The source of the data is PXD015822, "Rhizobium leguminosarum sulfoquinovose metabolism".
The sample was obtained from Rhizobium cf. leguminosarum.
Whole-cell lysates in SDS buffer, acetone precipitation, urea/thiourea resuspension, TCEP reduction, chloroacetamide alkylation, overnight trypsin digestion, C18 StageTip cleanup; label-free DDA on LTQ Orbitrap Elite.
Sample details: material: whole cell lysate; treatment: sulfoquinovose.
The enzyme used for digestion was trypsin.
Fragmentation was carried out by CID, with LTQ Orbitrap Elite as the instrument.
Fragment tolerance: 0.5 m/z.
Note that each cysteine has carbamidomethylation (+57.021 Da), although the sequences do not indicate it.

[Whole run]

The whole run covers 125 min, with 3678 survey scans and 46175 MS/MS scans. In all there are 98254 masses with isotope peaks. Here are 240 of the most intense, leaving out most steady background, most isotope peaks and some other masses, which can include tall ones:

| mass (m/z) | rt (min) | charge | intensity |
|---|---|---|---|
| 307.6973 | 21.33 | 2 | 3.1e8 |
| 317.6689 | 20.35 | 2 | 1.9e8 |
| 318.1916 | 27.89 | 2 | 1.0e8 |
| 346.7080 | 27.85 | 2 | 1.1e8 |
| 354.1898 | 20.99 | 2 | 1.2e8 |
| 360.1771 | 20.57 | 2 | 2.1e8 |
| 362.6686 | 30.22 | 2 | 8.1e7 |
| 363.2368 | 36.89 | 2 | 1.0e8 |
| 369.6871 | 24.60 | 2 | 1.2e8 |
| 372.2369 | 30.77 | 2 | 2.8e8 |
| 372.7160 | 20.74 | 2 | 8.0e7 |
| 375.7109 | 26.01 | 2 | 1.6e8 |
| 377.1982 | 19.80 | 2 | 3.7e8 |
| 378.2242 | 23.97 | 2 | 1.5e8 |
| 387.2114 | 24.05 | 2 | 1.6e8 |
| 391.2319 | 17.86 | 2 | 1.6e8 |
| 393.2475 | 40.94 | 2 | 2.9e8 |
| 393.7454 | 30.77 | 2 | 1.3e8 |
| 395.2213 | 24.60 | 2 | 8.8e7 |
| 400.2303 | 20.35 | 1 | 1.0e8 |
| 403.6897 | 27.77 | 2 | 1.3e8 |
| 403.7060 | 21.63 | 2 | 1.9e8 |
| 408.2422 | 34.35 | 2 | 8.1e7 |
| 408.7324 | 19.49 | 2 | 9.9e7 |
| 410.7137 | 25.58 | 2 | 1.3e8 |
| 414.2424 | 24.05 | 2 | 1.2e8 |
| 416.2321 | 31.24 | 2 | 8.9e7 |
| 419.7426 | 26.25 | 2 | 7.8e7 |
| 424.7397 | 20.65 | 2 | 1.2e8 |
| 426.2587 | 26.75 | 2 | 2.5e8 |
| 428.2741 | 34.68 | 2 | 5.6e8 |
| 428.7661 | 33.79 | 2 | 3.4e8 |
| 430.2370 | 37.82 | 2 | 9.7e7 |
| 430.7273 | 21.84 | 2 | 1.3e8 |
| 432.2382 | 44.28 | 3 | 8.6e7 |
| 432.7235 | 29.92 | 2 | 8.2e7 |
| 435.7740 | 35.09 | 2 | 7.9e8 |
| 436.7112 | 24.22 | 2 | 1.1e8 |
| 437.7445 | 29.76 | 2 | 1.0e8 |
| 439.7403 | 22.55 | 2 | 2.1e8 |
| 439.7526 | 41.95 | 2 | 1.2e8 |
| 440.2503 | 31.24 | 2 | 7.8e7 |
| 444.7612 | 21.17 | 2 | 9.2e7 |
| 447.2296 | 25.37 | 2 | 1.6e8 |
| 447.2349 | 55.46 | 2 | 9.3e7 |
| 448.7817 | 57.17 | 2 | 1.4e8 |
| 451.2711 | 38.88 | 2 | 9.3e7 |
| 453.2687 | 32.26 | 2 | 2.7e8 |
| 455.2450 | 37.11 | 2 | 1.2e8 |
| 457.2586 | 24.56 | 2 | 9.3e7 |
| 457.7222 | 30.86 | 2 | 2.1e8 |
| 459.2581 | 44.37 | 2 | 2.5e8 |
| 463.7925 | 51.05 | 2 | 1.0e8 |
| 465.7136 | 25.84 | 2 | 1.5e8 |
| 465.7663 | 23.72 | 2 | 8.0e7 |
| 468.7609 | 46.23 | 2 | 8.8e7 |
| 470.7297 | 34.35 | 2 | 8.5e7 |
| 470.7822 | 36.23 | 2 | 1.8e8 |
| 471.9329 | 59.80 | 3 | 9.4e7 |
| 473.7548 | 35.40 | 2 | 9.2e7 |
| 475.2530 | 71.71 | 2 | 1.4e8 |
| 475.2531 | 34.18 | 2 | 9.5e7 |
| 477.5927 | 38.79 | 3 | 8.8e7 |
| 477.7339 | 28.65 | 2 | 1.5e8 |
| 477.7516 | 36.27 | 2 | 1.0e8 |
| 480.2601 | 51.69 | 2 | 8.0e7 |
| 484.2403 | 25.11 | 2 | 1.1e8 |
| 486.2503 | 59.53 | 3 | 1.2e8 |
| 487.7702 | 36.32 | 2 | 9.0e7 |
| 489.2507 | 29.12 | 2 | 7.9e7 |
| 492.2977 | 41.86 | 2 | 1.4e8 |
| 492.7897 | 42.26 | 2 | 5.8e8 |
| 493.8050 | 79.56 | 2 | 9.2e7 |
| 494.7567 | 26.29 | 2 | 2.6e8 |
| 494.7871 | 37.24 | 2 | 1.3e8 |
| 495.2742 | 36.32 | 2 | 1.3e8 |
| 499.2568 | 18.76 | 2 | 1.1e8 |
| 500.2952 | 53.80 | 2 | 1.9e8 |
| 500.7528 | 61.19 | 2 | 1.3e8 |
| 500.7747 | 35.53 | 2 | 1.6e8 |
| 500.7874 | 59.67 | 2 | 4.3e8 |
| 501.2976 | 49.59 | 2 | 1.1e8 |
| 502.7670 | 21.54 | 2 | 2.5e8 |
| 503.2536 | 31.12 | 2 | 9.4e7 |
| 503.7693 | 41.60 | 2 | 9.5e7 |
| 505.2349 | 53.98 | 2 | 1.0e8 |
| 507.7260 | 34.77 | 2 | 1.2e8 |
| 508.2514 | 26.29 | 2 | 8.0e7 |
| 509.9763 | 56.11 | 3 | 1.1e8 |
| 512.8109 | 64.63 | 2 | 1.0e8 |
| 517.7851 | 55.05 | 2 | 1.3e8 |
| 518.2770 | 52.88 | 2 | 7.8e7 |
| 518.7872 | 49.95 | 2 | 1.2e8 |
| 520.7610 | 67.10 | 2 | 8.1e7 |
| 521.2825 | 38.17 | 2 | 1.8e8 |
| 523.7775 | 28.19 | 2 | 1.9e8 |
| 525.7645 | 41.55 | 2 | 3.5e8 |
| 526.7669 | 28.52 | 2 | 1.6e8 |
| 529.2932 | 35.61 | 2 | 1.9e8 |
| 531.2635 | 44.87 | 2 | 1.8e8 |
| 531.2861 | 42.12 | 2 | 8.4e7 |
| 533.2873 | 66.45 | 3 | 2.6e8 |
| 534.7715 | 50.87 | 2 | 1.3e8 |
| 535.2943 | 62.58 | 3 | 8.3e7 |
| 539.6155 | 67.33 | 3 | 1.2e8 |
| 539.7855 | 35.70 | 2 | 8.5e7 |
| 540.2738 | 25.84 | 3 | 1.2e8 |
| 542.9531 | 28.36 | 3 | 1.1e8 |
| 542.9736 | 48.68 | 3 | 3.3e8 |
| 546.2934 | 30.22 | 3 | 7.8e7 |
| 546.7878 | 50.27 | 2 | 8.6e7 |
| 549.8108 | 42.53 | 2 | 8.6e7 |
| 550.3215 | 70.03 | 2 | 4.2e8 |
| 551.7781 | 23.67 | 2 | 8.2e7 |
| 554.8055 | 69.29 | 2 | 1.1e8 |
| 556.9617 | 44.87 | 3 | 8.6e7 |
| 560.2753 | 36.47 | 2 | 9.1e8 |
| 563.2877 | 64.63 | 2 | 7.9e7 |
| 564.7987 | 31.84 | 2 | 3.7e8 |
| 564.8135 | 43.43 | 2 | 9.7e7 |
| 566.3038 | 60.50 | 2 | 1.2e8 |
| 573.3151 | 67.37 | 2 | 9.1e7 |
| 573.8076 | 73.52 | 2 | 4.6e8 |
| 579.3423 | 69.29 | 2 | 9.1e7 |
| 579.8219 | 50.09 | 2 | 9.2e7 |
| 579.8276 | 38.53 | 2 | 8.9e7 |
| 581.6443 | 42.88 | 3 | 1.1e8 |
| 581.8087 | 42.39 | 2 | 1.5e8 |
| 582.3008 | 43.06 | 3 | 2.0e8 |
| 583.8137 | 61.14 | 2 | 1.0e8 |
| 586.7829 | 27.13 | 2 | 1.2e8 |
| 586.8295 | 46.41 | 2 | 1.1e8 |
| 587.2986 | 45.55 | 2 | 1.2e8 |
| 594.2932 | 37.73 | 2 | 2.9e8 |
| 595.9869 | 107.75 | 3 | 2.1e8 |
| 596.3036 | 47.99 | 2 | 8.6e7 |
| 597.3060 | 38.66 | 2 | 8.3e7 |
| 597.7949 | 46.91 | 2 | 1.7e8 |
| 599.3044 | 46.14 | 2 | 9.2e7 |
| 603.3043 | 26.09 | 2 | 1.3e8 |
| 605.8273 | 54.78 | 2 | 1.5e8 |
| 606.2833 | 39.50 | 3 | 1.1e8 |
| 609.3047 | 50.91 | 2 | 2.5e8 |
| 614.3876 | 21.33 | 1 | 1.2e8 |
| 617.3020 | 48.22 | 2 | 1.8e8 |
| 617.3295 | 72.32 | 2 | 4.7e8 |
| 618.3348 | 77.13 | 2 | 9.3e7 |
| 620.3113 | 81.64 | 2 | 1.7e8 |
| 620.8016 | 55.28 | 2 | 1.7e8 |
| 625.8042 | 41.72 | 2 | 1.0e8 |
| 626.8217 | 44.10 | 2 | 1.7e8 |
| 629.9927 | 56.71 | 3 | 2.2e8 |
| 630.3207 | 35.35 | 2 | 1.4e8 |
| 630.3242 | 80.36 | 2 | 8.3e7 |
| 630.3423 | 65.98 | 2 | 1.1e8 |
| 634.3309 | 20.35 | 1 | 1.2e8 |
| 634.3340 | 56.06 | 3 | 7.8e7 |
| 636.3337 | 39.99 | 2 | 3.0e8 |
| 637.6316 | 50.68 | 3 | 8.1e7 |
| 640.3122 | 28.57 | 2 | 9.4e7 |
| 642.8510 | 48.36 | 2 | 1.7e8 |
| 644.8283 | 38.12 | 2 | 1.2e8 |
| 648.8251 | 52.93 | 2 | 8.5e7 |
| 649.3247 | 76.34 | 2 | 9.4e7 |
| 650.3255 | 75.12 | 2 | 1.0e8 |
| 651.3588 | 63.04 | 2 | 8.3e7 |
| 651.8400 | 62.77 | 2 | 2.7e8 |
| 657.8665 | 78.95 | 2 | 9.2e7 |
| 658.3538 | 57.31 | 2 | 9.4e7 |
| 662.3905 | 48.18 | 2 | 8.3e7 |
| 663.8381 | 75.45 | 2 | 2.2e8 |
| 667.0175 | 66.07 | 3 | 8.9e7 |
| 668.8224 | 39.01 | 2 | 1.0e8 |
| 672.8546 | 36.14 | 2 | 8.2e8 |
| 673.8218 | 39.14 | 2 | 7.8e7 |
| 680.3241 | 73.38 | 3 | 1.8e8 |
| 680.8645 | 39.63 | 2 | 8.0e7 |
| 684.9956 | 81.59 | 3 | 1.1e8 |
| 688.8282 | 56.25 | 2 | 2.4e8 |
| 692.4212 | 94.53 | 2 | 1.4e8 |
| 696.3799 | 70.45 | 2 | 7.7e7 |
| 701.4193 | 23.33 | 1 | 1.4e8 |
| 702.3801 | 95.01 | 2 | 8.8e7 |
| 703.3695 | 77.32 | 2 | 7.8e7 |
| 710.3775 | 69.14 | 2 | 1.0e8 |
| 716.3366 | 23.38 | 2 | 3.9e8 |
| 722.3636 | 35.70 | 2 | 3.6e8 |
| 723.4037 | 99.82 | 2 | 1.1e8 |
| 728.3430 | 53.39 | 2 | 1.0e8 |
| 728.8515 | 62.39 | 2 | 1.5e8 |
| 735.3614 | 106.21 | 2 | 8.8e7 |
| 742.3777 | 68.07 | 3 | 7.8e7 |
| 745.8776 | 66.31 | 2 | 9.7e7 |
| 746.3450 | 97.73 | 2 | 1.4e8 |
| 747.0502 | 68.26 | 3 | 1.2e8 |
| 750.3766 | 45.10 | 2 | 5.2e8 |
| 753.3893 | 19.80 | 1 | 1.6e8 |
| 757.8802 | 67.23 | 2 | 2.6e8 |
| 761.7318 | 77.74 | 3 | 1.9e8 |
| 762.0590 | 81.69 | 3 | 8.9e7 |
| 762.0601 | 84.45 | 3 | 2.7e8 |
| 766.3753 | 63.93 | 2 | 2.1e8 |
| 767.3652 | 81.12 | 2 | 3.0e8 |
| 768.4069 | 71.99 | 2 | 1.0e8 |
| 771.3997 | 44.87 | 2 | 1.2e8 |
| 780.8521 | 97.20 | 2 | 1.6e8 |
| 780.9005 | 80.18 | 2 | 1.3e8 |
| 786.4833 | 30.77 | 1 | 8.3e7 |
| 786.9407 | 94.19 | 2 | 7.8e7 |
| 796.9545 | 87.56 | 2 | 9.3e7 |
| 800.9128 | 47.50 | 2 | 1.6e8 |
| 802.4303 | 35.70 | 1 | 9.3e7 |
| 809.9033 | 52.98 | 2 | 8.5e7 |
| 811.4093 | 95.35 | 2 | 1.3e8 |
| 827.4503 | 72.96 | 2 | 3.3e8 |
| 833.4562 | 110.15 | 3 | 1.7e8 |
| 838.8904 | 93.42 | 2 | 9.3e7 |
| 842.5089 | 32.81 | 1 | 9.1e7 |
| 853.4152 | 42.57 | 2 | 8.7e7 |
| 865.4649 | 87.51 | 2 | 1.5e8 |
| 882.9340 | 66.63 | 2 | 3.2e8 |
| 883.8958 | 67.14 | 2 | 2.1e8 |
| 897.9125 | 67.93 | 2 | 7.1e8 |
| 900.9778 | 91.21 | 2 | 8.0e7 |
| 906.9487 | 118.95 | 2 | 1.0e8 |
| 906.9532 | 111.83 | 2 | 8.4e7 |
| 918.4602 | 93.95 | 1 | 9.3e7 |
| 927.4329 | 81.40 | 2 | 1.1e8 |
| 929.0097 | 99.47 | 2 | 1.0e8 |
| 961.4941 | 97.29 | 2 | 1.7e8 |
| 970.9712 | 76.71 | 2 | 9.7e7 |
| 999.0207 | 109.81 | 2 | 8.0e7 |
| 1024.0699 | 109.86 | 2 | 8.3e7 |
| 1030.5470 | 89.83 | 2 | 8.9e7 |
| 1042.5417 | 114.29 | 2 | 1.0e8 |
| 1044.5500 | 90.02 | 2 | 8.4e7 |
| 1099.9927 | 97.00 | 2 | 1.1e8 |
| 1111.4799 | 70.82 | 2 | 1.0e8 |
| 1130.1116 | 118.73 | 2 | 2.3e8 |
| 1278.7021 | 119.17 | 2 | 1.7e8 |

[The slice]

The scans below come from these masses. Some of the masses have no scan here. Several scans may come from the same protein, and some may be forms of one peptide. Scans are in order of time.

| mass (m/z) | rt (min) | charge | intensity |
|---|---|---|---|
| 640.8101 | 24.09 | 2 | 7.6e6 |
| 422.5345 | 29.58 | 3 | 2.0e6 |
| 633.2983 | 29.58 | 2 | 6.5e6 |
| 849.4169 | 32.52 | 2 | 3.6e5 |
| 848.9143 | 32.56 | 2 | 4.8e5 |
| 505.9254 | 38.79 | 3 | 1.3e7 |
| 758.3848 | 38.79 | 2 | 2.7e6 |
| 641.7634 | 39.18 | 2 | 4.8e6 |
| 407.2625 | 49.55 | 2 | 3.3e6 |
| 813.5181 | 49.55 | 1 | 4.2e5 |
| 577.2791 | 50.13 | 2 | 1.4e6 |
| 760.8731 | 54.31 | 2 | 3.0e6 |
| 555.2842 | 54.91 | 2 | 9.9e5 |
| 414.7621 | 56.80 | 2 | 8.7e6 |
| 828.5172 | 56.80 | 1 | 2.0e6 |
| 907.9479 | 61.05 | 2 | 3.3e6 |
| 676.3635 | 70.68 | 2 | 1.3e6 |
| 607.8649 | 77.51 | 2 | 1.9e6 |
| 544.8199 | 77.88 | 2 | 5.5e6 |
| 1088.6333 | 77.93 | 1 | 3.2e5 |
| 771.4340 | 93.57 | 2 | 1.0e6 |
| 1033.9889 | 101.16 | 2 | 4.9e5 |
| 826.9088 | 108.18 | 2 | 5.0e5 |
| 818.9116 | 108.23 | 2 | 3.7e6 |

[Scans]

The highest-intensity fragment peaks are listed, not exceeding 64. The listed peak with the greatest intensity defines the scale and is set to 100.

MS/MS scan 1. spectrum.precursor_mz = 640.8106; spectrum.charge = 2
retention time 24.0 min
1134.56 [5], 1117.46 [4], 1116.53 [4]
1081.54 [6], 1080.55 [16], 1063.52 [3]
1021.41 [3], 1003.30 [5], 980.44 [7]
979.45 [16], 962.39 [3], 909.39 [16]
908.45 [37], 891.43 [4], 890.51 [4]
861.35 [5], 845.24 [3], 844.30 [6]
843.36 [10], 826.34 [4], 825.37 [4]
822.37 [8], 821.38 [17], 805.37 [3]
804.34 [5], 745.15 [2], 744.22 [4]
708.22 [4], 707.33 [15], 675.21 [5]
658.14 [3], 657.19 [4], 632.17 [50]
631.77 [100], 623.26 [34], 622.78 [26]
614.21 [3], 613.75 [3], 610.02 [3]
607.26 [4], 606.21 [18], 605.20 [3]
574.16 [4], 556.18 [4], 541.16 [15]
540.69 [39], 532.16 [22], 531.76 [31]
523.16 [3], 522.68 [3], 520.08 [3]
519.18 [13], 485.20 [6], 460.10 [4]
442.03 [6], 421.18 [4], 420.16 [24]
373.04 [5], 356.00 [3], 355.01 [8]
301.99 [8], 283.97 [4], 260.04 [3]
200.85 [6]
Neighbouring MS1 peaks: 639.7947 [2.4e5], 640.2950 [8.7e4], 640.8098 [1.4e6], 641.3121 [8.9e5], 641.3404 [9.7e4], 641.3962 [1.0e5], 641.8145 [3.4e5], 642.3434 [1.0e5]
Proposed sequence: AETASNTSVCLK [secure, 99%]
From: phosphoserine transaminase (HLI17_03700, A0A7Y2R134, Rhizobium laguerreae)
Matched peaks:
260.04	y2
420.16	y3
519.18	y4
606.21	y5
707.33	y6
821.38	y7
908.45	y8
979.45	y9
1080.55	y10
540.69	y10++
301.99	b3
373.04	b4
460.10	b5
574.16	b6
675.21	b7
861.35	b9
1021.41	b10
1134.56	b11
804.34	y7-NH3
890.51	y8-H2O
962.39	y9-NH3
1063.52	y10-NH3
531.76	y10-H2O++
283.97	b3-H2O
355.01	b4-H2O
442.03	b5-H2O
556.18	b6-H2O
657.19	b7-H2O
744.22	b8-H2O
843.36	b9-H2O
1003.30	b10-H2O
1116.53	b11-H2O
631.77	precursor-H2O++
356.00	b4-H2O M+1
421.18	y3 M+1
520.08	y4 M+1
607.26	y5 M+1
708.22	y6 M+1
805.37	y7-NH3 M+1
822.37	y7 M+1
909.39	y8 M+1
980.44	y9 M+1
1081.54	y10 M+1

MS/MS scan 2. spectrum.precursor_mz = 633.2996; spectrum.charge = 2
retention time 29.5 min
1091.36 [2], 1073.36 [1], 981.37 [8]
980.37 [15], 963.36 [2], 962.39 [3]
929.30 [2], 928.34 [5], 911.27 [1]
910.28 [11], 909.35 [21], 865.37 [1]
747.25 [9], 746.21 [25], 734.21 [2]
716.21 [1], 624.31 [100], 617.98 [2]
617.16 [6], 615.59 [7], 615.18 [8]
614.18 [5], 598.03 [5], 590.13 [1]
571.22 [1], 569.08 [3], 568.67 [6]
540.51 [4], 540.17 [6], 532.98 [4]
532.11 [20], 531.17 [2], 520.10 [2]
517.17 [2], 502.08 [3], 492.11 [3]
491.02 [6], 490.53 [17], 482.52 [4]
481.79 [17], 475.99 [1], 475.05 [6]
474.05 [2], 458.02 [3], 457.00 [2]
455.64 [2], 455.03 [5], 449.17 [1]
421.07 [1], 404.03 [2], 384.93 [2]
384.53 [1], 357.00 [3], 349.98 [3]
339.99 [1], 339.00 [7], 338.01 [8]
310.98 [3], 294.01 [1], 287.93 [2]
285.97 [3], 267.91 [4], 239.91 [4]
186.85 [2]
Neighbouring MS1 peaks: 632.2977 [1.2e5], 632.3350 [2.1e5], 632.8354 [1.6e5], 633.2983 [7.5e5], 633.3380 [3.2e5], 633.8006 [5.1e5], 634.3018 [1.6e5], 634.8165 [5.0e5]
Proposed sequence: EGVAYDVGHYR [secure, 99%]
From: phosphoserine transaminase (HLI17_03700, A0A7Y2R134, Rhizobium laguerreae)
Matched peaks:
338.01	y2
475.05	y3
532.11	y4
746.21	y6
909.35	y7
980.37	y8
490.53	y8++
540.17	y9++
568.67	y10++
285.97	b3
357.00	b4
520.10	b5
734.21	b7
928.34	b9
1091.36	b10
458.02	y3-NH3
614.18	y5-NH3
962.39	y8-H2O
481.79	y8-H2O++
531.17	y9-H2O++
267.91	b3-H2O
502.08	b5-H2O
617.16	b6-H2O
624.31	precursor-H2O++
475.99	y3 M+1
532.98	y4 M+1
617.98	b6-H2O M+1
747.25	y6 M+1
929.30	b9 M+1
981.37	y8 M+1

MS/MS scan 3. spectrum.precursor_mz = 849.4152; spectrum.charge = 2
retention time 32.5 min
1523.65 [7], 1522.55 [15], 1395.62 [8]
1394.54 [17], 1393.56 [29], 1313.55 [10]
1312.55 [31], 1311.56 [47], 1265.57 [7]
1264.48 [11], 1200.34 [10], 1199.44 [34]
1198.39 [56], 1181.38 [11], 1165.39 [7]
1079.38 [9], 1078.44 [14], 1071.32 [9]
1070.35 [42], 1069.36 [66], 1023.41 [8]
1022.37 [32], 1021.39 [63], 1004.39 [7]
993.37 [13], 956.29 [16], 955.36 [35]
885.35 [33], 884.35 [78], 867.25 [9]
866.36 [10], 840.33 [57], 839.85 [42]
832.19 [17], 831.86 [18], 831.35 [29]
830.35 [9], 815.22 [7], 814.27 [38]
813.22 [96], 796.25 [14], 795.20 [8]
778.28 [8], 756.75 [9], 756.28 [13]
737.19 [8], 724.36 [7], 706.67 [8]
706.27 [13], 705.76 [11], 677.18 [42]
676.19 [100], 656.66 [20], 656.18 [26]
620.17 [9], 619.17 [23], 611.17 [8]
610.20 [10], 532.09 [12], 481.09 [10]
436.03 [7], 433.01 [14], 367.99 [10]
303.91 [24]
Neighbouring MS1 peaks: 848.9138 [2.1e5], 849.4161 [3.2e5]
Proposed sequence: GGATVLENAAHGSVEER selected as M+1 [secure, 98%]
From: Adenylate/guanylate cyclase domain-containing protein (HLI17_13885, A0A7Y2R4T0, Rhizobium laguerreae)
Matched peaks:
303.91	y2
433.01	y3
532.09	y4
619.17	y5
676.19	y6
813.22	y7
884.35	y8
955.36	y9
1069.36	y10
1198.39	y11
1311.56	y12
656.18	y12++
706.27	y13++
756.28	y14++
1021.39	b11
1078.44	b12
1165.39	b13
1264.48	b14
1393.56	b15
1522.55	b16
1181.38	y11-NH3
367.99	b5-H2O
481.09	b6-H2O
610.20	b7-H2O
724.36	b8-H2O
866.36	b10-H2O
1004.39	b11-NH3
993.37	a11
796.25	b9-NH3 or y7-NH3
840.33	precursor-H2O++
620.17	y5 M+1
677.18	y6 M+1
814.27	y7 M+1
885.35	y8 M+1
956.29	y9 M+1
1022.37	b11 M+1
1070.35	y10 M+1
1079.38	b12 M+1
1199.44	y11 M+1
1265.57	b14 M+1
1312.55	y12 M+1
1394.54	b15 M+1
1523.65	b16 M+1

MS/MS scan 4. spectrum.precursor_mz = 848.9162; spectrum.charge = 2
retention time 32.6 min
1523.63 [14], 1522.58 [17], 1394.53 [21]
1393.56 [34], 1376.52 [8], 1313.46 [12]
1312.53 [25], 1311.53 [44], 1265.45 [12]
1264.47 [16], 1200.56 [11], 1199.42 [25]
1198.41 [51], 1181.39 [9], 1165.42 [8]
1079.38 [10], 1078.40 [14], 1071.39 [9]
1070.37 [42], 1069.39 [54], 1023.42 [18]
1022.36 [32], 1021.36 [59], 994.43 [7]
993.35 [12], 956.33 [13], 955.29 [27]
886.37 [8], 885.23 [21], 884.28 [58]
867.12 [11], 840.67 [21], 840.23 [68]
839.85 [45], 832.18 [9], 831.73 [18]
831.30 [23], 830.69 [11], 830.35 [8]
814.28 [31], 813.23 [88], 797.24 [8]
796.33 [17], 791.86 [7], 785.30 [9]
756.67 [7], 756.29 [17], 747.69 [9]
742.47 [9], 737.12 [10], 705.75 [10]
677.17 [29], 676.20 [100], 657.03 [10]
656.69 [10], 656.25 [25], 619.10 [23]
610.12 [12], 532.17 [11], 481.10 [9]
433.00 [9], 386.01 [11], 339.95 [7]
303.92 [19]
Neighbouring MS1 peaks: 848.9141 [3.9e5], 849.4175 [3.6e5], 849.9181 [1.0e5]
Proposed sequence: GGATVLENAAHGSVEER [secure, 99%]
From: Adenylate/guanylate cyclase domain-containing protein (HLI17_13885, A0A7Y2R4T0, Rhizobium laguerreae)
Matched peaks:
303.92	y2
433.00	y3
532.17	y4
619.10	y5
676.20	y6
884.28	y8
955.29	y9
1069.39	y10
1198.41	y11
1311.53	y12
656.25	y12++
705.75	y13++
756.29	y14++
791.86	y15++
386.01	b5
1021.36	b11
1078.40	b12
1165.42	b13
1264.47	b14
1393.56	b15
1522.58	b16
1181.39	y11-NH3
481.10	b6-H2O
610.12	b7-H2O
1376.52	b15-NH3
785.30	a9
993.35	a11
796.33	b9-NH3 or y7-NH3
813.23	y7 or b9
839.85	precursor-H2O++
677.17	y6 M+1
885.23	y8 M+1
956.33	y9 M+1
1022.36	b11 M+1
1070.37	y10 M+1
1079.38	b12 M+1
1199.42	y11 M+1
1265.45	b14 M+1
1312.53	y12 M+1
1394.53	b15 M+1
1523.63	b16 M+1

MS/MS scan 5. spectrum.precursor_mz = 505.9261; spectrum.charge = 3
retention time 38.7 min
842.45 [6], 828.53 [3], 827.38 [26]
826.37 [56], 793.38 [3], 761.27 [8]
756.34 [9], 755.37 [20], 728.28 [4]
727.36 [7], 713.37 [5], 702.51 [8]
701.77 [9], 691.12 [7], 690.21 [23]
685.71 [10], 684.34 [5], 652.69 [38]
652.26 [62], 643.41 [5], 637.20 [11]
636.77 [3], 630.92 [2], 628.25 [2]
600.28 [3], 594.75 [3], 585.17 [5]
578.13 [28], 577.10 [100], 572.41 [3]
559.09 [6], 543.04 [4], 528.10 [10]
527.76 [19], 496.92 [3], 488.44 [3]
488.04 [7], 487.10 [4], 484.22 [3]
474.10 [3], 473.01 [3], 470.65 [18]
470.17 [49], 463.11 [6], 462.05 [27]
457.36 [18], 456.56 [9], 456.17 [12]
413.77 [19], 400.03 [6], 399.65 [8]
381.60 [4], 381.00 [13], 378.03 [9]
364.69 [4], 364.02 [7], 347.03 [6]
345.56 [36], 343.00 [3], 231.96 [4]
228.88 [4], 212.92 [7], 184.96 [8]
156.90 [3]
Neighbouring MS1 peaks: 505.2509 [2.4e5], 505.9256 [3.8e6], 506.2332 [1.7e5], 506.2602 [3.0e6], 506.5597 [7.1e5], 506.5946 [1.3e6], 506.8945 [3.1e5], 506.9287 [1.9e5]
Proposed sequence: IVDKDIAALDDDGR [secure, 99%]
From: phosphoserine transaminase (HLI17_03700, A0A7Y2R134, Rhizobium laguerreae)
Matched peaks:
231.96	y2
347.03	y3
462.05	y4
577.10	y5
690.21	y6
345.56	y6++
761.27	y7
381.00	y7++
594.75	y11++
652.26	y12++
701.77	y13++
456.17	b4
684.34	b6
755.37	b7
378.03	b7++
826.37	b8
413.77	b8++
470.17	b9++
527.76	b10++
559.09	y5-H2O
463.11	y4 M+1
578.13	y5 M+1
691.12	y6 M+1
756.34	b7 M+1
827.38	b8 M+1

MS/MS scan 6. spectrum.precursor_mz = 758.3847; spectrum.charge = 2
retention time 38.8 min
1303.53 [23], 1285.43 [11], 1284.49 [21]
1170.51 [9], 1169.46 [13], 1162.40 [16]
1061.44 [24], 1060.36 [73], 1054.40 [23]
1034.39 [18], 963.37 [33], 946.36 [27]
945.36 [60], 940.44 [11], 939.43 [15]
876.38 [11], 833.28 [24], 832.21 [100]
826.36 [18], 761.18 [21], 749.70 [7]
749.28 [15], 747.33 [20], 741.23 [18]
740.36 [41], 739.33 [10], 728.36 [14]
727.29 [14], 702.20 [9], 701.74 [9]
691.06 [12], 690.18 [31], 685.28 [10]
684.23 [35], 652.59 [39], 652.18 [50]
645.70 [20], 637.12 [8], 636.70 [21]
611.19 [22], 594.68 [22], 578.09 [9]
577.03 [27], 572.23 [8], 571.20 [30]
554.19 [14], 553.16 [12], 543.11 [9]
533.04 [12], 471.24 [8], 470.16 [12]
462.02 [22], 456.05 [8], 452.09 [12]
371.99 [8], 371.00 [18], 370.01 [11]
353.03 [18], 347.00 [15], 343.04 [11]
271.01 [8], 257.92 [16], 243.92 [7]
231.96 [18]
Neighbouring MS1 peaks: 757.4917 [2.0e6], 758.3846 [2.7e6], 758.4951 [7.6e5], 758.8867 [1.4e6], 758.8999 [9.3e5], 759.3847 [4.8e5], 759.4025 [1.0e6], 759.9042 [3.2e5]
The same neutral mass as scan 5, at another charge and at about the same time. Shared peaks include scan 5's y3, y4, y5, y6, y7, y11++, y12++ and y13++.
Proposed sequence: IVDKDIAALDDDGR [secure, 99%]
From: phosphoserine transaminase (HLI17_03700, A0A7Y2R134, Rhizobium laguerreae)
Matched peaks:
231.96	y2
347.00	y3
462.02	y4
577.03	y5
690.18	y6
761.18	y7
832.21	y8
945.36	y9
1060.36	y10
594.68	y11++
1303.53	y12
652.18	y12++
701.74	y13++
456.05	b4
571.20	b5
684.23	b6
826.36	b8
939.43	b9
470.16	b9++
1054.40	b10
1169.46	b11
1284.49	b12
553.16	b5-H2O
554.19	b5-NH3
543.11	a5
727.29	a7
749.28	precursor-H2O++
572.23	b5 M+1
578.09	y5 M+1
685.28	b6 M+1
691.06	y6 M+1
833.28	y8 M+1
940.44	b9 M+1
946.36	y9 M+1
1061.44	y10 M+1
1170.51	b11 M+1

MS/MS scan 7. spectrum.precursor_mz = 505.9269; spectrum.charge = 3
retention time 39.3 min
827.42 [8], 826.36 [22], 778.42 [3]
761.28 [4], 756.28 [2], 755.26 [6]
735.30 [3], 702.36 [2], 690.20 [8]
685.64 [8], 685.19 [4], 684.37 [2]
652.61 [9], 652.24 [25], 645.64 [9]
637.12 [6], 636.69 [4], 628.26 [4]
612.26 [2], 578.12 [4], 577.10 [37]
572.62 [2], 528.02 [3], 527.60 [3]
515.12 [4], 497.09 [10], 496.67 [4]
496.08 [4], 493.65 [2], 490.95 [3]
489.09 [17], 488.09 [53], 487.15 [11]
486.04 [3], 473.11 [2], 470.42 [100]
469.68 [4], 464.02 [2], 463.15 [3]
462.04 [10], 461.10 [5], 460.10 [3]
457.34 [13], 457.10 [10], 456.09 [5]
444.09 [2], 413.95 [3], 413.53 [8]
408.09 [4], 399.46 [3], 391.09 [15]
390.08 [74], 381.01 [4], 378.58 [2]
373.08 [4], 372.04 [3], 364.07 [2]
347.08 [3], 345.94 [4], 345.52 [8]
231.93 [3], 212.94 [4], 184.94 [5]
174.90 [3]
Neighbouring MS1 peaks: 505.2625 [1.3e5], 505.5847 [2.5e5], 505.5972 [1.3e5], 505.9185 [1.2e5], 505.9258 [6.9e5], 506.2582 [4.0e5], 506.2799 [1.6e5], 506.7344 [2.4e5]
The same precursor as scan 5. Recurring here: scan 5's y2, y4, y5, y6, y6++, y7, y7++ and y12++.
Proposed sequence: IVDKDIAALDDDGR [secure, 99%]
From: phosphoserine transaminase (HLI17_03700, A0A7Y2R134, Rhizobium laguerreae)
Matched peaks:
231.93	y2
462.04	y4
577.10	y5
690.20	y6
345.52	y6++
761.28	y7
381.01	y7++
473.11	y9++
652.24	y12++
456.09	b4
684.37	b6
755.26	b7
826.36	b8
413.53	b8++
470.42	b9++
444.09	y4-H2O
463.15	y4 M+1
578.12	y5 M+1
756.28	b7 M+1
827.42	b8 M+1

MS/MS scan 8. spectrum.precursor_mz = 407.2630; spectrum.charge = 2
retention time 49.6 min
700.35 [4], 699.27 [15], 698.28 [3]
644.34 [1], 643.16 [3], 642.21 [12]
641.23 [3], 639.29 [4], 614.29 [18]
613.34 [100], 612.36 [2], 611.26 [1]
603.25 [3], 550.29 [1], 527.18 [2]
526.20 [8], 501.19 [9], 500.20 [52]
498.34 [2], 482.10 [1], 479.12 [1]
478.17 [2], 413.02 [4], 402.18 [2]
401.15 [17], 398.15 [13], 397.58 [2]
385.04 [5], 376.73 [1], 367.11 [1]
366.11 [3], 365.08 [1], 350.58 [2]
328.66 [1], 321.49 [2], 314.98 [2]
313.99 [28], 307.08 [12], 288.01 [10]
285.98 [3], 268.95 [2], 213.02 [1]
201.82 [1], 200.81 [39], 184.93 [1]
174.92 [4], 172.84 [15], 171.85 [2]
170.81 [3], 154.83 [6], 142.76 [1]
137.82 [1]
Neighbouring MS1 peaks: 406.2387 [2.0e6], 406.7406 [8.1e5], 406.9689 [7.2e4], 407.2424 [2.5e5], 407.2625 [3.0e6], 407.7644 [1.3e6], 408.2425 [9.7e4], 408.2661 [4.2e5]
Proposed sequence: AEIVLLR [secure, 99%]
From: Sarcosine oxidase subunit gamma (GGI64_003829, A0A7Z0IZ58, Rhizobium leguminosarum)
Matched peaks:
174.92	y1
288.01	y2
401.15	y3
500.20	y4
613.34	y5
307.08	y5++
200.81	b2
313.99	b3
413.02	b4
526.20	b5
639.29	b6
172.84	a2
285.98	a3
398.15	precursor-H2O++
402.18	y3 M+1
501.19	y4 M+1
527.18	b5 M+1
614.29	y5 M+1

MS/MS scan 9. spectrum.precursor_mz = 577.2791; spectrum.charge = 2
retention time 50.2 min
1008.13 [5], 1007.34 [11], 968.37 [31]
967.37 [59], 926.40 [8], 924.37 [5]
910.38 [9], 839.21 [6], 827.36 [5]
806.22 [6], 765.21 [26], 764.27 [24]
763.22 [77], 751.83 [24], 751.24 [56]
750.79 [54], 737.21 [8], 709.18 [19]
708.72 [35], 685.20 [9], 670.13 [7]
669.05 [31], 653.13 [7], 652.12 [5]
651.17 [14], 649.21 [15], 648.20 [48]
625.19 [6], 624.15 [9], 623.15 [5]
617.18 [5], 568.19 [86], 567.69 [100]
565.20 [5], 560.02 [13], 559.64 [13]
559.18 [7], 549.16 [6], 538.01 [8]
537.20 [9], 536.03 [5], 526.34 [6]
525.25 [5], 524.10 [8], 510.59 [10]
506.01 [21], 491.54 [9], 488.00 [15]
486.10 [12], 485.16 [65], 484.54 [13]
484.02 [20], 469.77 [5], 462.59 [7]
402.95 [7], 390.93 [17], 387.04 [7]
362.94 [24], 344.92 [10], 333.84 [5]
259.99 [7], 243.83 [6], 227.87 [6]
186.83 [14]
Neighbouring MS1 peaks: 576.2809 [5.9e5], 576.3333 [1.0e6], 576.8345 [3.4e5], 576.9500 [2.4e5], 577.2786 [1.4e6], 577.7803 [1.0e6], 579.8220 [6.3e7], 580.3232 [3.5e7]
Proposed sequence: GEGFDYPQLK [secure, 99%]
From: Adenylate/guanylate cyclase domain-containing protein (HLI17_13885, A0A7Y2R4T0, Rhizobium laguerreae)
Matched peaks:
259.99	y2
485.16	y4
648.20	y5
763.22	y6
910.38	y7
967.37	y8
484.02	y8++
186.83	b2
243.83	b3
390.93	b4
506.01	b5
669.05	b6
1007.34	b9
488.00	b5-H2O
651.17	b6-H2O
362.94	a4
568.19	precursor-H2O++
486.10	y4 M+1
649.21	y5 M+1
670.13	b6 M+1
764.27	y6 M+1
968.37	y8 M+1

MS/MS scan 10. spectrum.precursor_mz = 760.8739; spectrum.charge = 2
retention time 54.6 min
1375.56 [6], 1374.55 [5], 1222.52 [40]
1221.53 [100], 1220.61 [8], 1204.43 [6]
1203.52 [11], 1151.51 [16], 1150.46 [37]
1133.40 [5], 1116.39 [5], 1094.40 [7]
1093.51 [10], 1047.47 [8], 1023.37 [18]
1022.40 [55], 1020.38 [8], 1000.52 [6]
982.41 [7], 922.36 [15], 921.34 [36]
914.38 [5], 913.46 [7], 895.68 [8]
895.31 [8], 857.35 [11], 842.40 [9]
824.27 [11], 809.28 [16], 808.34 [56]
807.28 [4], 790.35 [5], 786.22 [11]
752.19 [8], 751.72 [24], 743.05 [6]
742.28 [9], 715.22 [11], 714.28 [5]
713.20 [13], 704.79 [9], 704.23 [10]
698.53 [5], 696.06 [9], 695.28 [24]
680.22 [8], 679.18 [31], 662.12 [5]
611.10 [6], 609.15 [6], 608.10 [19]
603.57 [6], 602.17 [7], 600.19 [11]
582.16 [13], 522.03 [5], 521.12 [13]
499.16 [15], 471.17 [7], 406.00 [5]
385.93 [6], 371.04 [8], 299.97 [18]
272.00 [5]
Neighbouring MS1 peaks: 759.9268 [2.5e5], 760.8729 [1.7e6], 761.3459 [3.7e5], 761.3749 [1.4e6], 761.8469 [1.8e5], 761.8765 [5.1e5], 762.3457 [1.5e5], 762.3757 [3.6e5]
Proposed sequence: IWAGATIEASDMQK [secure, 99%]
From: phosphoserine transaminase (HLI17_03700, A0A7Y2R134, Rhizobium laguerreae)
Matched peaks:
406.00	y3
521.12	y4
608.10	y5
679.18	y6
808.34	y7
921.34	y8
1022.40	y9
1093.51	y10
1150.46	y11
1221.53	y12
611.10	y12++
704.23	y13++
299.97	b2
371.04	b3
499.16	b5
600.19	b6
713.20	b7
842.40	b8
913.46	b9
1000.52	b10
1374.55	b13
662.12	y6-NH3
790.35	y7-H2O
1133.40	y11-NH3
1203.52	y12-H2O
602.17	y12-H2O++
582.16	b6-H2O
695.28	b7-H2O
824.27	b8-H2O
895.31	b9-H2O
982.41	b10-H2O
272.00	a2
471.17	a5
751.72	precursor-H2O++
522.03	y4 M+1
609.15	y5 M+1
680.22	y6 M+1
714.28	b7 M+1
809.28	y7 M+1
914.38	b9 M+1
922.36	y8 M+1
1023.37	y9 M+1
1094.40	y10 M+1
1151.51	y11 M+1
1222.52	y12 M+1

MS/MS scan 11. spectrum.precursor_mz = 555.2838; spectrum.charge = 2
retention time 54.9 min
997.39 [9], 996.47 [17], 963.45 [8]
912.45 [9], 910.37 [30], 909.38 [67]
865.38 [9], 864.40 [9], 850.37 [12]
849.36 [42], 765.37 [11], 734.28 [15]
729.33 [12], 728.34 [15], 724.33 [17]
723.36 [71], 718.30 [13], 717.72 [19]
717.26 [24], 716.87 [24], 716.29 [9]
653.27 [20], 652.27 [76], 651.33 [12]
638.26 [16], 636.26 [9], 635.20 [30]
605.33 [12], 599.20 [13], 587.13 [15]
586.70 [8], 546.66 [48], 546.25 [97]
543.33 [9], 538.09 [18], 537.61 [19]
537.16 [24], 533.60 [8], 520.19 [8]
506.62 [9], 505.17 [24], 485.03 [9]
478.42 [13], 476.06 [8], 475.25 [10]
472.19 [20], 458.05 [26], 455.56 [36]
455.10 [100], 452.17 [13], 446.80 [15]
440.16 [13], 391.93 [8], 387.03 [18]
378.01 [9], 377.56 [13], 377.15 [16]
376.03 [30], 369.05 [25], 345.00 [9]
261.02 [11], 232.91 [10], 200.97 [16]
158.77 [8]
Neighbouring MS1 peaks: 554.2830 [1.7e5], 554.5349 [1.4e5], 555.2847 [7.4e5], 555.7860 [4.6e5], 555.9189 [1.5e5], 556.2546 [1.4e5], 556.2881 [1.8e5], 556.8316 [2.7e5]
Proposed sequence: LSWAFETQK [secure, 99%]
From: phosphoserine transaminase (HLI17_03700, A0A7Y2R134, Rhizobium laguerreae)
Matched peaks:
376.03	y3
505.17	y4
652.27	y5
723.36	y6
909.38	y7
455.10	y7++
996.47	y8
200.97	b2
387.03	b3
458.05	b4
605.33	b5
734.28	b6
963.45	b8
635.20	y5-NH3
369.05	b3-H2O
440.16	b4-H2O
587.13	b5-H2O
716.29	b6-H2O
546.25	precursor-H2O++
636.26	y5-NH3 M+1
653.27	y5 M+1
724.33	y6 M+1
910.37	y7 M+1
997.39	y8 M+1

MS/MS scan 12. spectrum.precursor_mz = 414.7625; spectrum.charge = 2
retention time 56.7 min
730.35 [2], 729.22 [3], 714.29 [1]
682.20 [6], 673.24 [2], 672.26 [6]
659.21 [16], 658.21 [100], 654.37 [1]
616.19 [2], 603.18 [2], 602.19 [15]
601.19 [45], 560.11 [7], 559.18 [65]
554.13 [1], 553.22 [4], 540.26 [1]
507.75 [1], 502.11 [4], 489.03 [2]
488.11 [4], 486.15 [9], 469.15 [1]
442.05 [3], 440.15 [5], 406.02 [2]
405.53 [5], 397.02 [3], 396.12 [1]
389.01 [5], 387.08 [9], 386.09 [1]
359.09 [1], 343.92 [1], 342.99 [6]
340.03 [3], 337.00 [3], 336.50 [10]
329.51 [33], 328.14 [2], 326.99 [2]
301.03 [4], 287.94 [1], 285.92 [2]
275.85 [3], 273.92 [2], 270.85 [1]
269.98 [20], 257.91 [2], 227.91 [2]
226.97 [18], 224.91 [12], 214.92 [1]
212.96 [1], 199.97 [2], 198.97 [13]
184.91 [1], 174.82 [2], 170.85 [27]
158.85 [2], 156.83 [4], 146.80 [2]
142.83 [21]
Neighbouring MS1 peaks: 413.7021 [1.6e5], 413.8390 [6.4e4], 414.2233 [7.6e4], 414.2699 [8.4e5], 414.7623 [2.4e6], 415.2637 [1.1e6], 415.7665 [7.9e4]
Proposed sequence: GLVGLLEK [secure, 98%]
From: phosphoserine transaminase (HLI17_03700, A0A7Y2R134, Rhizobium laguerreae)
Matched peaks:
146.80	y1
275.85	y2
389.01	y3
502.11	y4
559.18	y5
658.21	y6
329.51	y6++
170.85	b2
269.98	b3
326.99	b4
440.15	b5
553.22	b6
682.20	b7
142.83	a2
405.53	precursor-H2O++
554.13	b6 M+1
560.11	y5 M+1
659.21	y6 M+1

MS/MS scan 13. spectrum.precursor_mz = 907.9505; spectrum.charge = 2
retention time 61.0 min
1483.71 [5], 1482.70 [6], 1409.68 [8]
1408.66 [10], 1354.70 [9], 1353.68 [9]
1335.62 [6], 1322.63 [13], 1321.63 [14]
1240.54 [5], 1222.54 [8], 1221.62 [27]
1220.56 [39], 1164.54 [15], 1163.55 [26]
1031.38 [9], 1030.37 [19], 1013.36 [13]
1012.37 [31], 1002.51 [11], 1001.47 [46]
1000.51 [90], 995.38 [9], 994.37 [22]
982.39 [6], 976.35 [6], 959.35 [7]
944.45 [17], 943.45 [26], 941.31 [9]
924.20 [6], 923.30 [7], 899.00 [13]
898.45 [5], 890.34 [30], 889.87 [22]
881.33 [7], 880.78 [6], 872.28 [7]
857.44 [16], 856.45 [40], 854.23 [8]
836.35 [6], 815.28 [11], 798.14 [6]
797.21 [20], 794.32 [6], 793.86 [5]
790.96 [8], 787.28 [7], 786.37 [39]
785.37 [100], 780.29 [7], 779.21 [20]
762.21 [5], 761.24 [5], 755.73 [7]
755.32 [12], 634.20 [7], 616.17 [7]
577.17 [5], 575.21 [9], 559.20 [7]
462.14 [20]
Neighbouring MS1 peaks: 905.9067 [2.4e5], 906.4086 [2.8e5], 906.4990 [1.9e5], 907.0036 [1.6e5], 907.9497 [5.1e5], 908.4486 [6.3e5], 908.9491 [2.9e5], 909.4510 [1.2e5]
Proposed sequence: SFATSTGYGSAPLIESAR [secure, 99%]
From: Universal stress protein (A4U53_09510, A0A179B9C0, Rhizobium leguminosarum)
Matched peaks:
462.14	y4
575.21	y5
785.37	y7
856.45	y8
943.45	y9
1000.51	y10
1163.55	y11
1220.56	y12
1321.63	y13
1408.66	y14
755.32	y15++
790.96	y16++
815.28	b8
872.28	b9
959.35	b10
1030.37	b11
1240.54	b13
1353.68	b14
1482.70	b15
982.39	y10-H2O
577.17	b6-H2O
634.20	b7-H2O
797.21	b8-H2O
854.23	b9-H2O
941.31	b10-H2O
1012.37	b11-H2O
1335.62	b14-H2O
899.00	precursor-H2O++
786.37	y7 M+1
798.14	b8-H2O M+1
857.44	y8 M+1
944.45	y9 M+1
1001.47	y10 M+1
1013.36	b11-H2O M+1
1031.38	b11 M+1
1164.54	y11 M+1
1221.62	y12 M+1
1322.63	y13 M+1
1354.70	b14 M+1
1409.68	y14 M+1
1483.71	b15 M+1

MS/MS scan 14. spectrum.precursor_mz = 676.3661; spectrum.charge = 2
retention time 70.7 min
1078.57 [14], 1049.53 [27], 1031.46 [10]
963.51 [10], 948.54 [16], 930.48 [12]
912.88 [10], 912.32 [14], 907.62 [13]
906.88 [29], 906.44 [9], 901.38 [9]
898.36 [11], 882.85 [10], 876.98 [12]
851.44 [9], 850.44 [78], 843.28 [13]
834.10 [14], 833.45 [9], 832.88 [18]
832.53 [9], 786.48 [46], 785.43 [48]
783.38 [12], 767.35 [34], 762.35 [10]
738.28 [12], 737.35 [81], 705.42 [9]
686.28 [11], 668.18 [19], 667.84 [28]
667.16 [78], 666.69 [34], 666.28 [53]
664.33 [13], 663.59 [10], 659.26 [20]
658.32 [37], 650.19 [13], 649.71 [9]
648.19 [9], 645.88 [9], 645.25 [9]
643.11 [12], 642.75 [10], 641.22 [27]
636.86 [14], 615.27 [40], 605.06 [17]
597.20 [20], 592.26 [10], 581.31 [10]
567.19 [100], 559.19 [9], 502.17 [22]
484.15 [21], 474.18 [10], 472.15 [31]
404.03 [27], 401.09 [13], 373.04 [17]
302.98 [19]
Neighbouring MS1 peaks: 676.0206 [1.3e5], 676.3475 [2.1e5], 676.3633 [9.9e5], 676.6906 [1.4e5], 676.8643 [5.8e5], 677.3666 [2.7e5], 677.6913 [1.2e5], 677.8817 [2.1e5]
Proposed sequence: TATDILAVYTGAR [secure, 99%]
From: Adenylate/guanylate cyclase domain-containing protein (HLI17_13885, A0A7Y2R4T0, Rhizobium laguerreae)
Matched peaks:
302.98	y3
404.03	y4
567.19	y5
666.28	y6
737.35	y7
850.44	y8
963.51	y9
1078.57	y10
502.17	b5
615.27	b6
686.28	b7
785.43	b8
948.54	b9
1049.53	b10
484.15	b5-H2O
597.20	b6-H2O
767.35	b8-H2O
930.48	b9-H2O
1031.46	b10-H2O
474.18	a5
667.16	precursor-H2O++
738.28	y7 M+1
851.44	y8 M+1

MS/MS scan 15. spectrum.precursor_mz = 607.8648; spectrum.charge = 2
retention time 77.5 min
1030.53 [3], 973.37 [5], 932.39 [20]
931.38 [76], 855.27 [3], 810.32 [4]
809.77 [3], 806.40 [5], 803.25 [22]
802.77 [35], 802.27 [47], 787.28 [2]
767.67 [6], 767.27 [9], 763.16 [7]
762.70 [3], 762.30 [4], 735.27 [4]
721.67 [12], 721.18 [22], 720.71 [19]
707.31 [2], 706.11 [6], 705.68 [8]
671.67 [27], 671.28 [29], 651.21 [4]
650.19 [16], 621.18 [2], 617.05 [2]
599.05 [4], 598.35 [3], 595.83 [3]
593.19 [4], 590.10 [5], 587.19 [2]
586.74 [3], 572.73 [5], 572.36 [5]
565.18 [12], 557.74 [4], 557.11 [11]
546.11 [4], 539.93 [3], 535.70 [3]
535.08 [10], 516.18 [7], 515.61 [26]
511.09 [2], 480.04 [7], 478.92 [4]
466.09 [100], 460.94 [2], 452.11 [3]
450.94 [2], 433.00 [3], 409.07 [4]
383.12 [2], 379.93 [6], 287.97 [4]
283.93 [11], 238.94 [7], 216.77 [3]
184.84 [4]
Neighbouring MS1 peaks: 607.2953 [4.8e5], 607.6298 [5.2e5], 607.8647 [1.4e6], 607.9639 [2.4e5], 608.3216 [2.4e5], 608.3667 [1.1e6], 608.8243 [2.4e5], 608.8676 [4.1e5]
Proposed sequence: ALVPALGLAAYR [secure, 99%]
From: Adenylate/guanylate cyclase domain-containing protein (HLI17_13885, A0A7Y2R4T0, Rhizobium laguerreae)
Matched peaks:
409.07	y3
480.04	y4
593.19	y5
650.19	y6
931.38	y9
466.09	y9++
1030.53	y10
515.61	y10++
283.93	b3
452.11	b5
565.18	b6
735.27	b8
806.40	b9
651.21	y6 M+1
932.39	y9 M+1

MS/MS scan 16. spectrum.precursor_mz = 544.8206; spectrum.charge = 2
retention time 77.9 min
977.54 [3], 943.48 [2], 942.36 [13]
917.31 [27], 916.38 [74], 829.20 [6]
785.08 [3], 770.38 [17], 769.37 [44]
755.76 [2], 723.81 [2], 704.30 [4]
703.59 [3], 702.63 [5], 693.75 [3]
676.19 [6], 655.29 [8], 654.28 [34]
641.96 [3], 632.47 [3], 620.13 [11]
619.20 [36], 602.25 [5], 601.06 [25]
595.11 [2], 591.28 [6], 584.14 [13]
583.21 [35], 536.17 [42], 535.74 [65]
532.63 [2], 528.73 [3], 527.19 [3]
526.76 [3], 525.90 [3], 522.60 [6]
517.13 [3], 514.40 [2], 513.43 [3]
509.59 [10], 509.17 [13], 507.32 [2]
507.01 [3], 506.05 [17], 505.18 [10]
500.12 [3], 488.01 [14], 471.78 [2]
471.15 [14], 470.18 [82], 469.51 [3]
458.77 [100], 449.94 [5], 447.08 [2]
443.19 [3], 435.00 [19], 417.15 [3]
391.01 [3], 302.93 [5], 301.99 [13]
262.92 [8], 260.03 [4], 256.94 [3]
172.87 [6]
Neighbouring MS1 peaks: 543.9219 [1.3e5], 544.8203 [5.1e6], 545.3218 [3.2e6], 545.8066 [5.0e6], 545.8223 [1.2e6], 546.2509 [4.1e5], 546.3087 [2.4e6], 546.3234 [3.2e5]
Proposed sequence: ATFDALPILK [secure, 99%]
From: Universal stress protein (A4U53_09510, A0A179B9C0, Rhizobium leguminosarum)
Matched peaks:
260.03	y2
470.18	y4
583.21	y5
654.28	y6
769.37	y7
916.38	y8
458.77	y8++
509.17	y9++
172.87	b2
435.00	b4
506.05	b5
619.20	b6
829.20	b8
942.36	b9
301.99	b3-H2O
417.15	b4-H2O
488.01	b5-H2O
601.06	b6-H2O
535.74	precursor-H2O++
471.15	y4 M+1
507.01	b5 M+1
584.14	y5 M+1
602.25	b6-H2O M+1
620.13	b6 M+1
655.29	y6 M+1
770.38	y7 M+1
917.31	y8 M+1
943.48	b9 M+1

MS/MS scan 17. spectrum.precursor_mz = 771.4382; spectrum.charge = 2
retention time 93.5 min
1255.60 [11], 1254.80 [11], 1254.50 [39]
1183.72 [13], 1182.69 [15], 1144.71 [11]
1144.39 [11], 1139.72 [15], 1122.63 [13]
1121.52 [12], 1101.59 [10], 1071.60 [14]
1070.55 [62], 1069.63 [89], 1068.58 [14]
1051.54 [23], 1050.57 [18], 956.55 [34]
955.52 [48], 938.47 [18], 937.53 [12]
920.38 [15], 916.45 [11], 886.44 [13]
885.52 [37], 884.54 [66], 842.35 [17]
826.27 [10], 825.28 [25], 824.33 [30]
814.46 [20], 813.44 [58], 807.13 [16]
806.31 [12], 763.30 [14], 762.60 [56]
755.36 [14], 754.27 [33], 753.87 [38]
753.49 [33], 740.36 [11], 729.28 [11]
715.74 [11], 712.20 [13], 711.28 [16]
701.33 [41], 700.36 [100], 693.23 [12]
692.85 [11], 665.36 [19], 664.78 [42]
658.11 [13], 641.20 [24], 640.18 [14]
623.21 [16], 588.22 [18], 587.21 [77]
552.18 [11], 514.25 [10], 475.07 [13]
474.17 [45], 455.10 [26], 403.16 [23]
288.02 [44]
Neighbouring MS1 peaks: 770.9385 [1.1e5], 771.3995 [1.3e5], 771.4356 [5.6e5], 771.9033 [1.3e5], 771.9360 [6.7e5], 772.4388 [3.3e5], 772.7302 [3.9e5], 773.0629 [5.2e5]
Proposed sequence: GTGGSINAAILLADLR [uncertain, 50%]; GTGGSINAAILIADLR [uncertain, 50%]
From: Adenylate/guanylate cyclase domain-containing protein (HLI17_13885, A0A7Y2R4T0, Rhizobium laguerreae)
Matched peaks, assuming the first:
288.02	y2
403.16	y3
474.17	y4
700.36	y6
813.44	y7
884.54	y8
955.52	y9
1069.63	y10
1182.69	y11
658.11	b8
729.28	b9
842.35	b10
1068.58	b12
1139.72	b13
1254.50	b14
455.10	b6-H2O
640.18	b8-H2O
641.20	b8-NH3
711.28	b9-H2O
824.33	b10-H2O
1050.57	b12-H2O
1121.52	b13-H2O
1122.63	b13-NH3
587.21	b7 or y5
937.53	y9-H2O or b11-H2O
938.47	b11-NH3 or y9-NH3
1051.54	b12-NH3 or y10-H2O
762.60	precursor-H2O++
475.07	y4 M+1
701.33	y6 M+1
814.46	y7 M+1
885.52	y8 M+1
956.55	y9 M+1
1070.55	y10 M+1
1183.72	y11 M+1

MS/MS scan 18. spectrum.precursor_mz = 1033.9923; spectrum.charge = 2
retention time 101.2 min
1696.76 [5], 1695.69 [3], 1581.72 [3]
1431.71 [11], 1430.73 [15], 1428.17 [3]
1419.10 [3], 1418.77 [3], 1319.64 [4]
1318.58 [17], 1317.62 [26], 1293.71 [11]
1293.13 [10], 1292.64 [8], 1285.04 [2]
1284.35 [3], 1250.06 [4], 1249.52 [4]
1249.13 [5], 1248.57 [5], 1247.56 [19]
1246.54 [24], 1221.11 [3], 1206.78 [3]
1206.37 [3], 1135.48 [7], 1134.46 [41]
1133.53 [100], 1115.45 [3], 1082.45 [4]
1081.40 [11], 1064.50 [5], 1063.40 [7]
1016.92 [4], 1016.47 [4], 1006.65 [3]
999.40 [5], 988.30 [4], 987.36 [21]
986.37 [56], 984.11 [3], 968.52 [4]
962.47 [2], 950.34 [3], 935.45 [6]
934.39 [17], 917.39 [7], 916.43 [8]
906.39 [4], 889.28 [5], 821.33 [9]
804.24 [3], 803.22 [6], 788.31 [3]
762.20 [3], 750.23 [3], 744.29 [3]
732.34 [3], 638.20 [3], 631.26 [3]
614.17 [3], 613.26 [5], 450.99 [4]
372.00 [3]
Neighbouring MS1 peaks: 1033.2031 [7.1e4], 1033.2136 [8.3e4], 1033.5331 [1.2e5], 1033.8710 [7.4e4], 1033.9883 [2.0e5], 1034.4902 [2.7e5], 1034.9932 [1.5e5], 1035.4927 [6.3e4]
Proposed sequence: FMGDSVLAIFPTDADDPQK [secure, 99%]
From: Adenylate/guanylate cyclase domain-containing protein (HLI17_13885, A0A7Y2R4T0, Rhizobium laguerreae)
Matched peaks:
788.31	y7
889.28	y8
986.37	y9
1133.53	y10
1246.54	y11
1317.62	y12
1430.73	y13
450.99	b4
750.23	b7
821.33	b8
934.39	b9
1081.40	b10
1695.69	b16
968.52	y9-H2O
1115.45	y10-H2O
732.34	b7-H2O
916.43	b9-H2O
1063.40	b10-H2O
906.39	a9
935.45	b9 M+1
987.36	y9 M+1
1082.45	b10 M+1
1134.46	y10 M+1
1247.56	y11 M+1
1318.58	y12 M+1
1431.71	y13 M+1

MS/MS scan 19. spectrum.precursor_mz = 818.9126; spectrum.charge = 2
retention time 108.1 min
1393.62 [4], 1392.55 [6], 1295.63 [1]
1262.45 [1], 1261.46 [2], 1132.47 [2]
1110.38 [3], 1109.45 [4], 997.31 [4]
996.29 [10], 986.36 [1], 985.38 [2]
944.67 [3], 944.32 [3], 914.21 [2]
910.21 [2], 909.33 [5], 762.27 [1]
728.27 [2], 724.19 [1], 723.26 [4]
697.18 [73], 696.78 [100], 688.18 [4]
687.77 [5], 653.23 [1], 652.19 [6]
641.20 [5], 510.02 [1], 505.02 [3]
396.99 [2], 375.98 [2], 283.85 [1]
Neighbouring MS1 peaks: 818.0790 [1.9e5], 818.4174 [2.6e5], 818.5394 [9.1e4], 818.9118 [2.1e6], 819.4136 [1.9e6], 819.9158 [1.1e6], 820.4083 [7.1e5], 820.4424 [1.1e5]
Relative to scan 11, the neutral mass is about 527.26 Da heavier. The peaks in common include scan 11's y3, y4, y5, y6, y7 and y8. Moved by the same mass: that scan's b2 to 728.27 (b6 here), b4 to 985.38 (b8 here), b5 to 1132.47 (b9 here), b6 to 1261.46 (b10 here).
Proposed sequence: LMPWLSWAFETQK [secure, 99%]
From: phosphoserine transaminase (HLI17_03700, A0A7Y2R134, Rhizobium laguerreae)
Matched peaks:
375.98	y3
505.02	y4
652.19	y5
723.26	y6
909.33	y7
996.29	y8
1109.45	y9
1392.55	y11
696.78	y11++
641.20	b5
728.27	b6
985.38	b8
1132.47	b9
1261.46	b10
687.77	y11-H2O++
653.23	y5 M+1
724.19	y6 M+1
910.21	y7 M+1
986.36	b8 M+1
997.31	y8 M+1
1110.38	y9 M+1
1262.45	b10 M+1
1393.62	y11 M+1

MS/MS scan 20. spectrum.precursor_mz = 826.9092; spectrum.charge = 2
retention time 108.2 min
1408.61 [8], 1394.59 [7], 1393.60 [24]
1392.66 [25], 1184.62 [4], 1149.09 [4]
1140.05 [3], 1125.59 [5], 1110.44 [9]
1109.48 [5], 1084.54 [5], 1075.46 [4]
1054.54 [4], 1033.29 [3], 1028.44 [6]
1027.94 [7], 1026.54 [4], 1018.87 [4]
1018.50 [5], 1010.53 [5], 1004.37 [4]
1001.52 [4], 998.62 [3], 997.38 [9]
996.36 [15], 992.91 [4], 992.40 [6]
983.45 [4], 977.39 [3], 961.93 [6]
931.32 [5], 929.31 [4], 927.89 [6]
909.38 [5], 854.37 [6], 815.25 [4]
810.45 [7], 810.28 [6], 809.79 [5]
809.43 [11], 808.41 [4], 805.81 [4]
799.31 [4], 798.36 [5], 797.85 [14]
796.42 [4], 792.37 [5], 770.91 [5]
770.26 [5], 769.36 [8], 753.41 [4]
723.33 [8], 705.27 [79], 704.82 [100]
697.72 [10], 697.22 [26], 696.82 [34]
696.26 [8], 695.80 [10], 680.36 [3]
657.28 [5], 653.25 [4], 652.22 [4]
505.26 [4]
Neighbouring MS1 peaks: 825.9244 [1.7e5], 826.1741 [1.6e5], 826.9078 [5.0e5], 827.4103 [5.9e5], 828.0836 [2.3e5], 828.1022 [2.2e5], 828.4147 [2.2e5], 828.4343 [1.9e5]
Relative to scan 19, this peptide measures about 15.99 Da heavier. The peaks in common include scan 19's y4, y5, y6, y7, y8, y9, y11 and y11++. Shifted by that mass: scan 19's b5 to 657.28, b8 to 1001.52.
Proposed sequence: LM(+15.99)PWLSWAFETQK [secure, 98%]
From: phosphoserine transaminase (HLI17_03700, A0A7Y2R134, Rhizobium laguerreae)
Matched peaks:
505.26	y4
652.22	y5
723.33	y6
909.38	y7
996.36	y8
1109.48	y9
1392.66	y11
696.82	y11++
657.28	b5
1001.52	b8
983.45	b8-H2O
997.38	y8 M+1
1393.60	y11 M+1

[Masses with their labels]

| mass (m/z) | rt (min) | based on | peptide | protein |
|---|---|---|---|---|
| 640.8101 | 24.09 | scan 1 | AETASNTSVCLK | phosphoserine transaminase (A0A7Y2R134) |
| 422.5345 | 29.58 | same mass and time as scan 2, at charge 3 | EGVAYDVGHYR | phosphoserine transaminase (A0A7Y2R134) |
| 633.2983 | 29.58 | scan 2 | EGVAYDVGHYR | phosphoserine transaminase (A0A7Y2R134) |
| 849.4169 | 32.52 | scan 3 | GGATVLENAAHGSVEER selected as M+1 | Adenylate/guanylate cyclase domain-containing protein (A0A7Y2R4T0) |
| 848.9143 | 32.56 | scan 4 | GGATVLENAAHGSVEER | Adenylate/guanylate cyclase domain-containing protein (A0A7Y2R4T0) |
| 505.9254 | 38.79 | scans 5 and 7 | IVDKDIAALDDDGR | phosphoserine transaminase (A0A7Y2R134) |
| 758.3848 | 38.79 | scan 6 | IVDKDIAALDDDGR | phosphoserine transaminase (A0A7Y2R134) |
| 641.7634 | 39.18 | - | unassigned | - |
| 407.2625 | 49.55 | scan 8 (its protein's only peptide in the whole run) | AEIVLLR | Sarcosine oxidase subunit gamma (A0A7Z0IZ58) (rests on one peptide) |
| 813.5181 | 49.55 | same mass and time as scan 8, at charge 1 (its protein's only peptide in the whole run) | AEIVLLR | Sarcosine oxidase subunit gamma (A0A7Z0IZ58) (rests on one peptide) |
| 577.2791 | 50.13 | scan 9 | GEGFDYPQLK | Adenylate/guanylate cyclase domain-containing protein (A0A7Y2R4T0) |
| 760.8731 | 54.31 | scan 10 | IWAGATIEASDMQK | phosphoserine transaminase (A0A7Y2R134) |
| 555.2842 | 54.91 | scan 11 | LSWAFETQK | phosphoserine transaminase (A0A7Y2R134) |
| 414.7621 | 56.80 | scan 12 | GLVGLLEK | phosphoserine transaminase (A0A7Y2R134) |
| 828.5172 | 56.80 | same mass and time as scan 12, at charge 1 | GLVGLLEK | phosphoserine transaminase (A0A7Y2R134) |
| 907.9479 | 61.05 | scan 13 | SFATSTGYGSAPLIESAR | Universal stress protein (A0A179B9C0) |
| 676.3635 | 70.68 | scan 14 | TATDILAVYTGAR | Adenylate/guanylate cyclase domain-containing protein (A0A7Y2R4T0) |
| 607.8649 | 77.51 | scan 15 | ALVPALGLAAYR | Adenylate/guanylate cyclase domain-containing protein (A0A7Y2R4T0) |
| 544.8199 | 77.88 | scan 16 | ATFDALPILK | Universal stress protein (A0A179B9C0) |
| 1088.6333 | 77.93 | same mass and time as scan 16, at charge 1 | ATFDALPILK | Universal stress protein (A0A179B9C0) |
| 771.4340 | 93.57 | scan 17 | GTGGSINAAILLADLR (I or L uncertain) | Adenylate/guanylate cyclase domain-containing protein (A0A7Y2R4T0) |
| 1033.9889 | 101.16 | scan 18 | FMGDSVLAIFPTDADDPQK | Adenylate/guanylate cyclase domain-containing protein (A0A7Y2R4T0) |
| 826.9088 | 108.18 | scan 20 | LM(+15.99)PWLSWAFETQK | phosphoserine transaminase (A0A7Y2R134) |
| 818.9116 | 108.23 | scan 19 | LMPWLSWAFETQK | phosphoserine transaminase (A0A7Y2R134) |

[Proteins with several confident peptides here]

- Scans 1, 2, 5, 6, 7, 10, 11, 12, 19 and 20: 7 peptides of phosphoserine transaminase (HLI17_03700, A0A7Y2R134, Rhizobium laguerreae). These scans cover residues 301-326, 332-350 and 358-384 of its 392 residues.
- Scans 3, 4, 9, 14, 15, 17 and 18: 6 peptides of Adenylate/guanylate cyclase domain-containing protein (HLI17_13885, A0A7Y2R4T0, Rhizobium laguerreae). These scans cover residues 32-48, 73-82, 130-141, 147-159, 172-187 and 226-244 of its 362 residues.
- Scans 13 and 16: 2 peptides of Universal stress protein (A4U53_09510, A0A179B9C0, Rhizobium leguminosarum). These scans cover residues 92-109 and 171-180 of its 280 residues.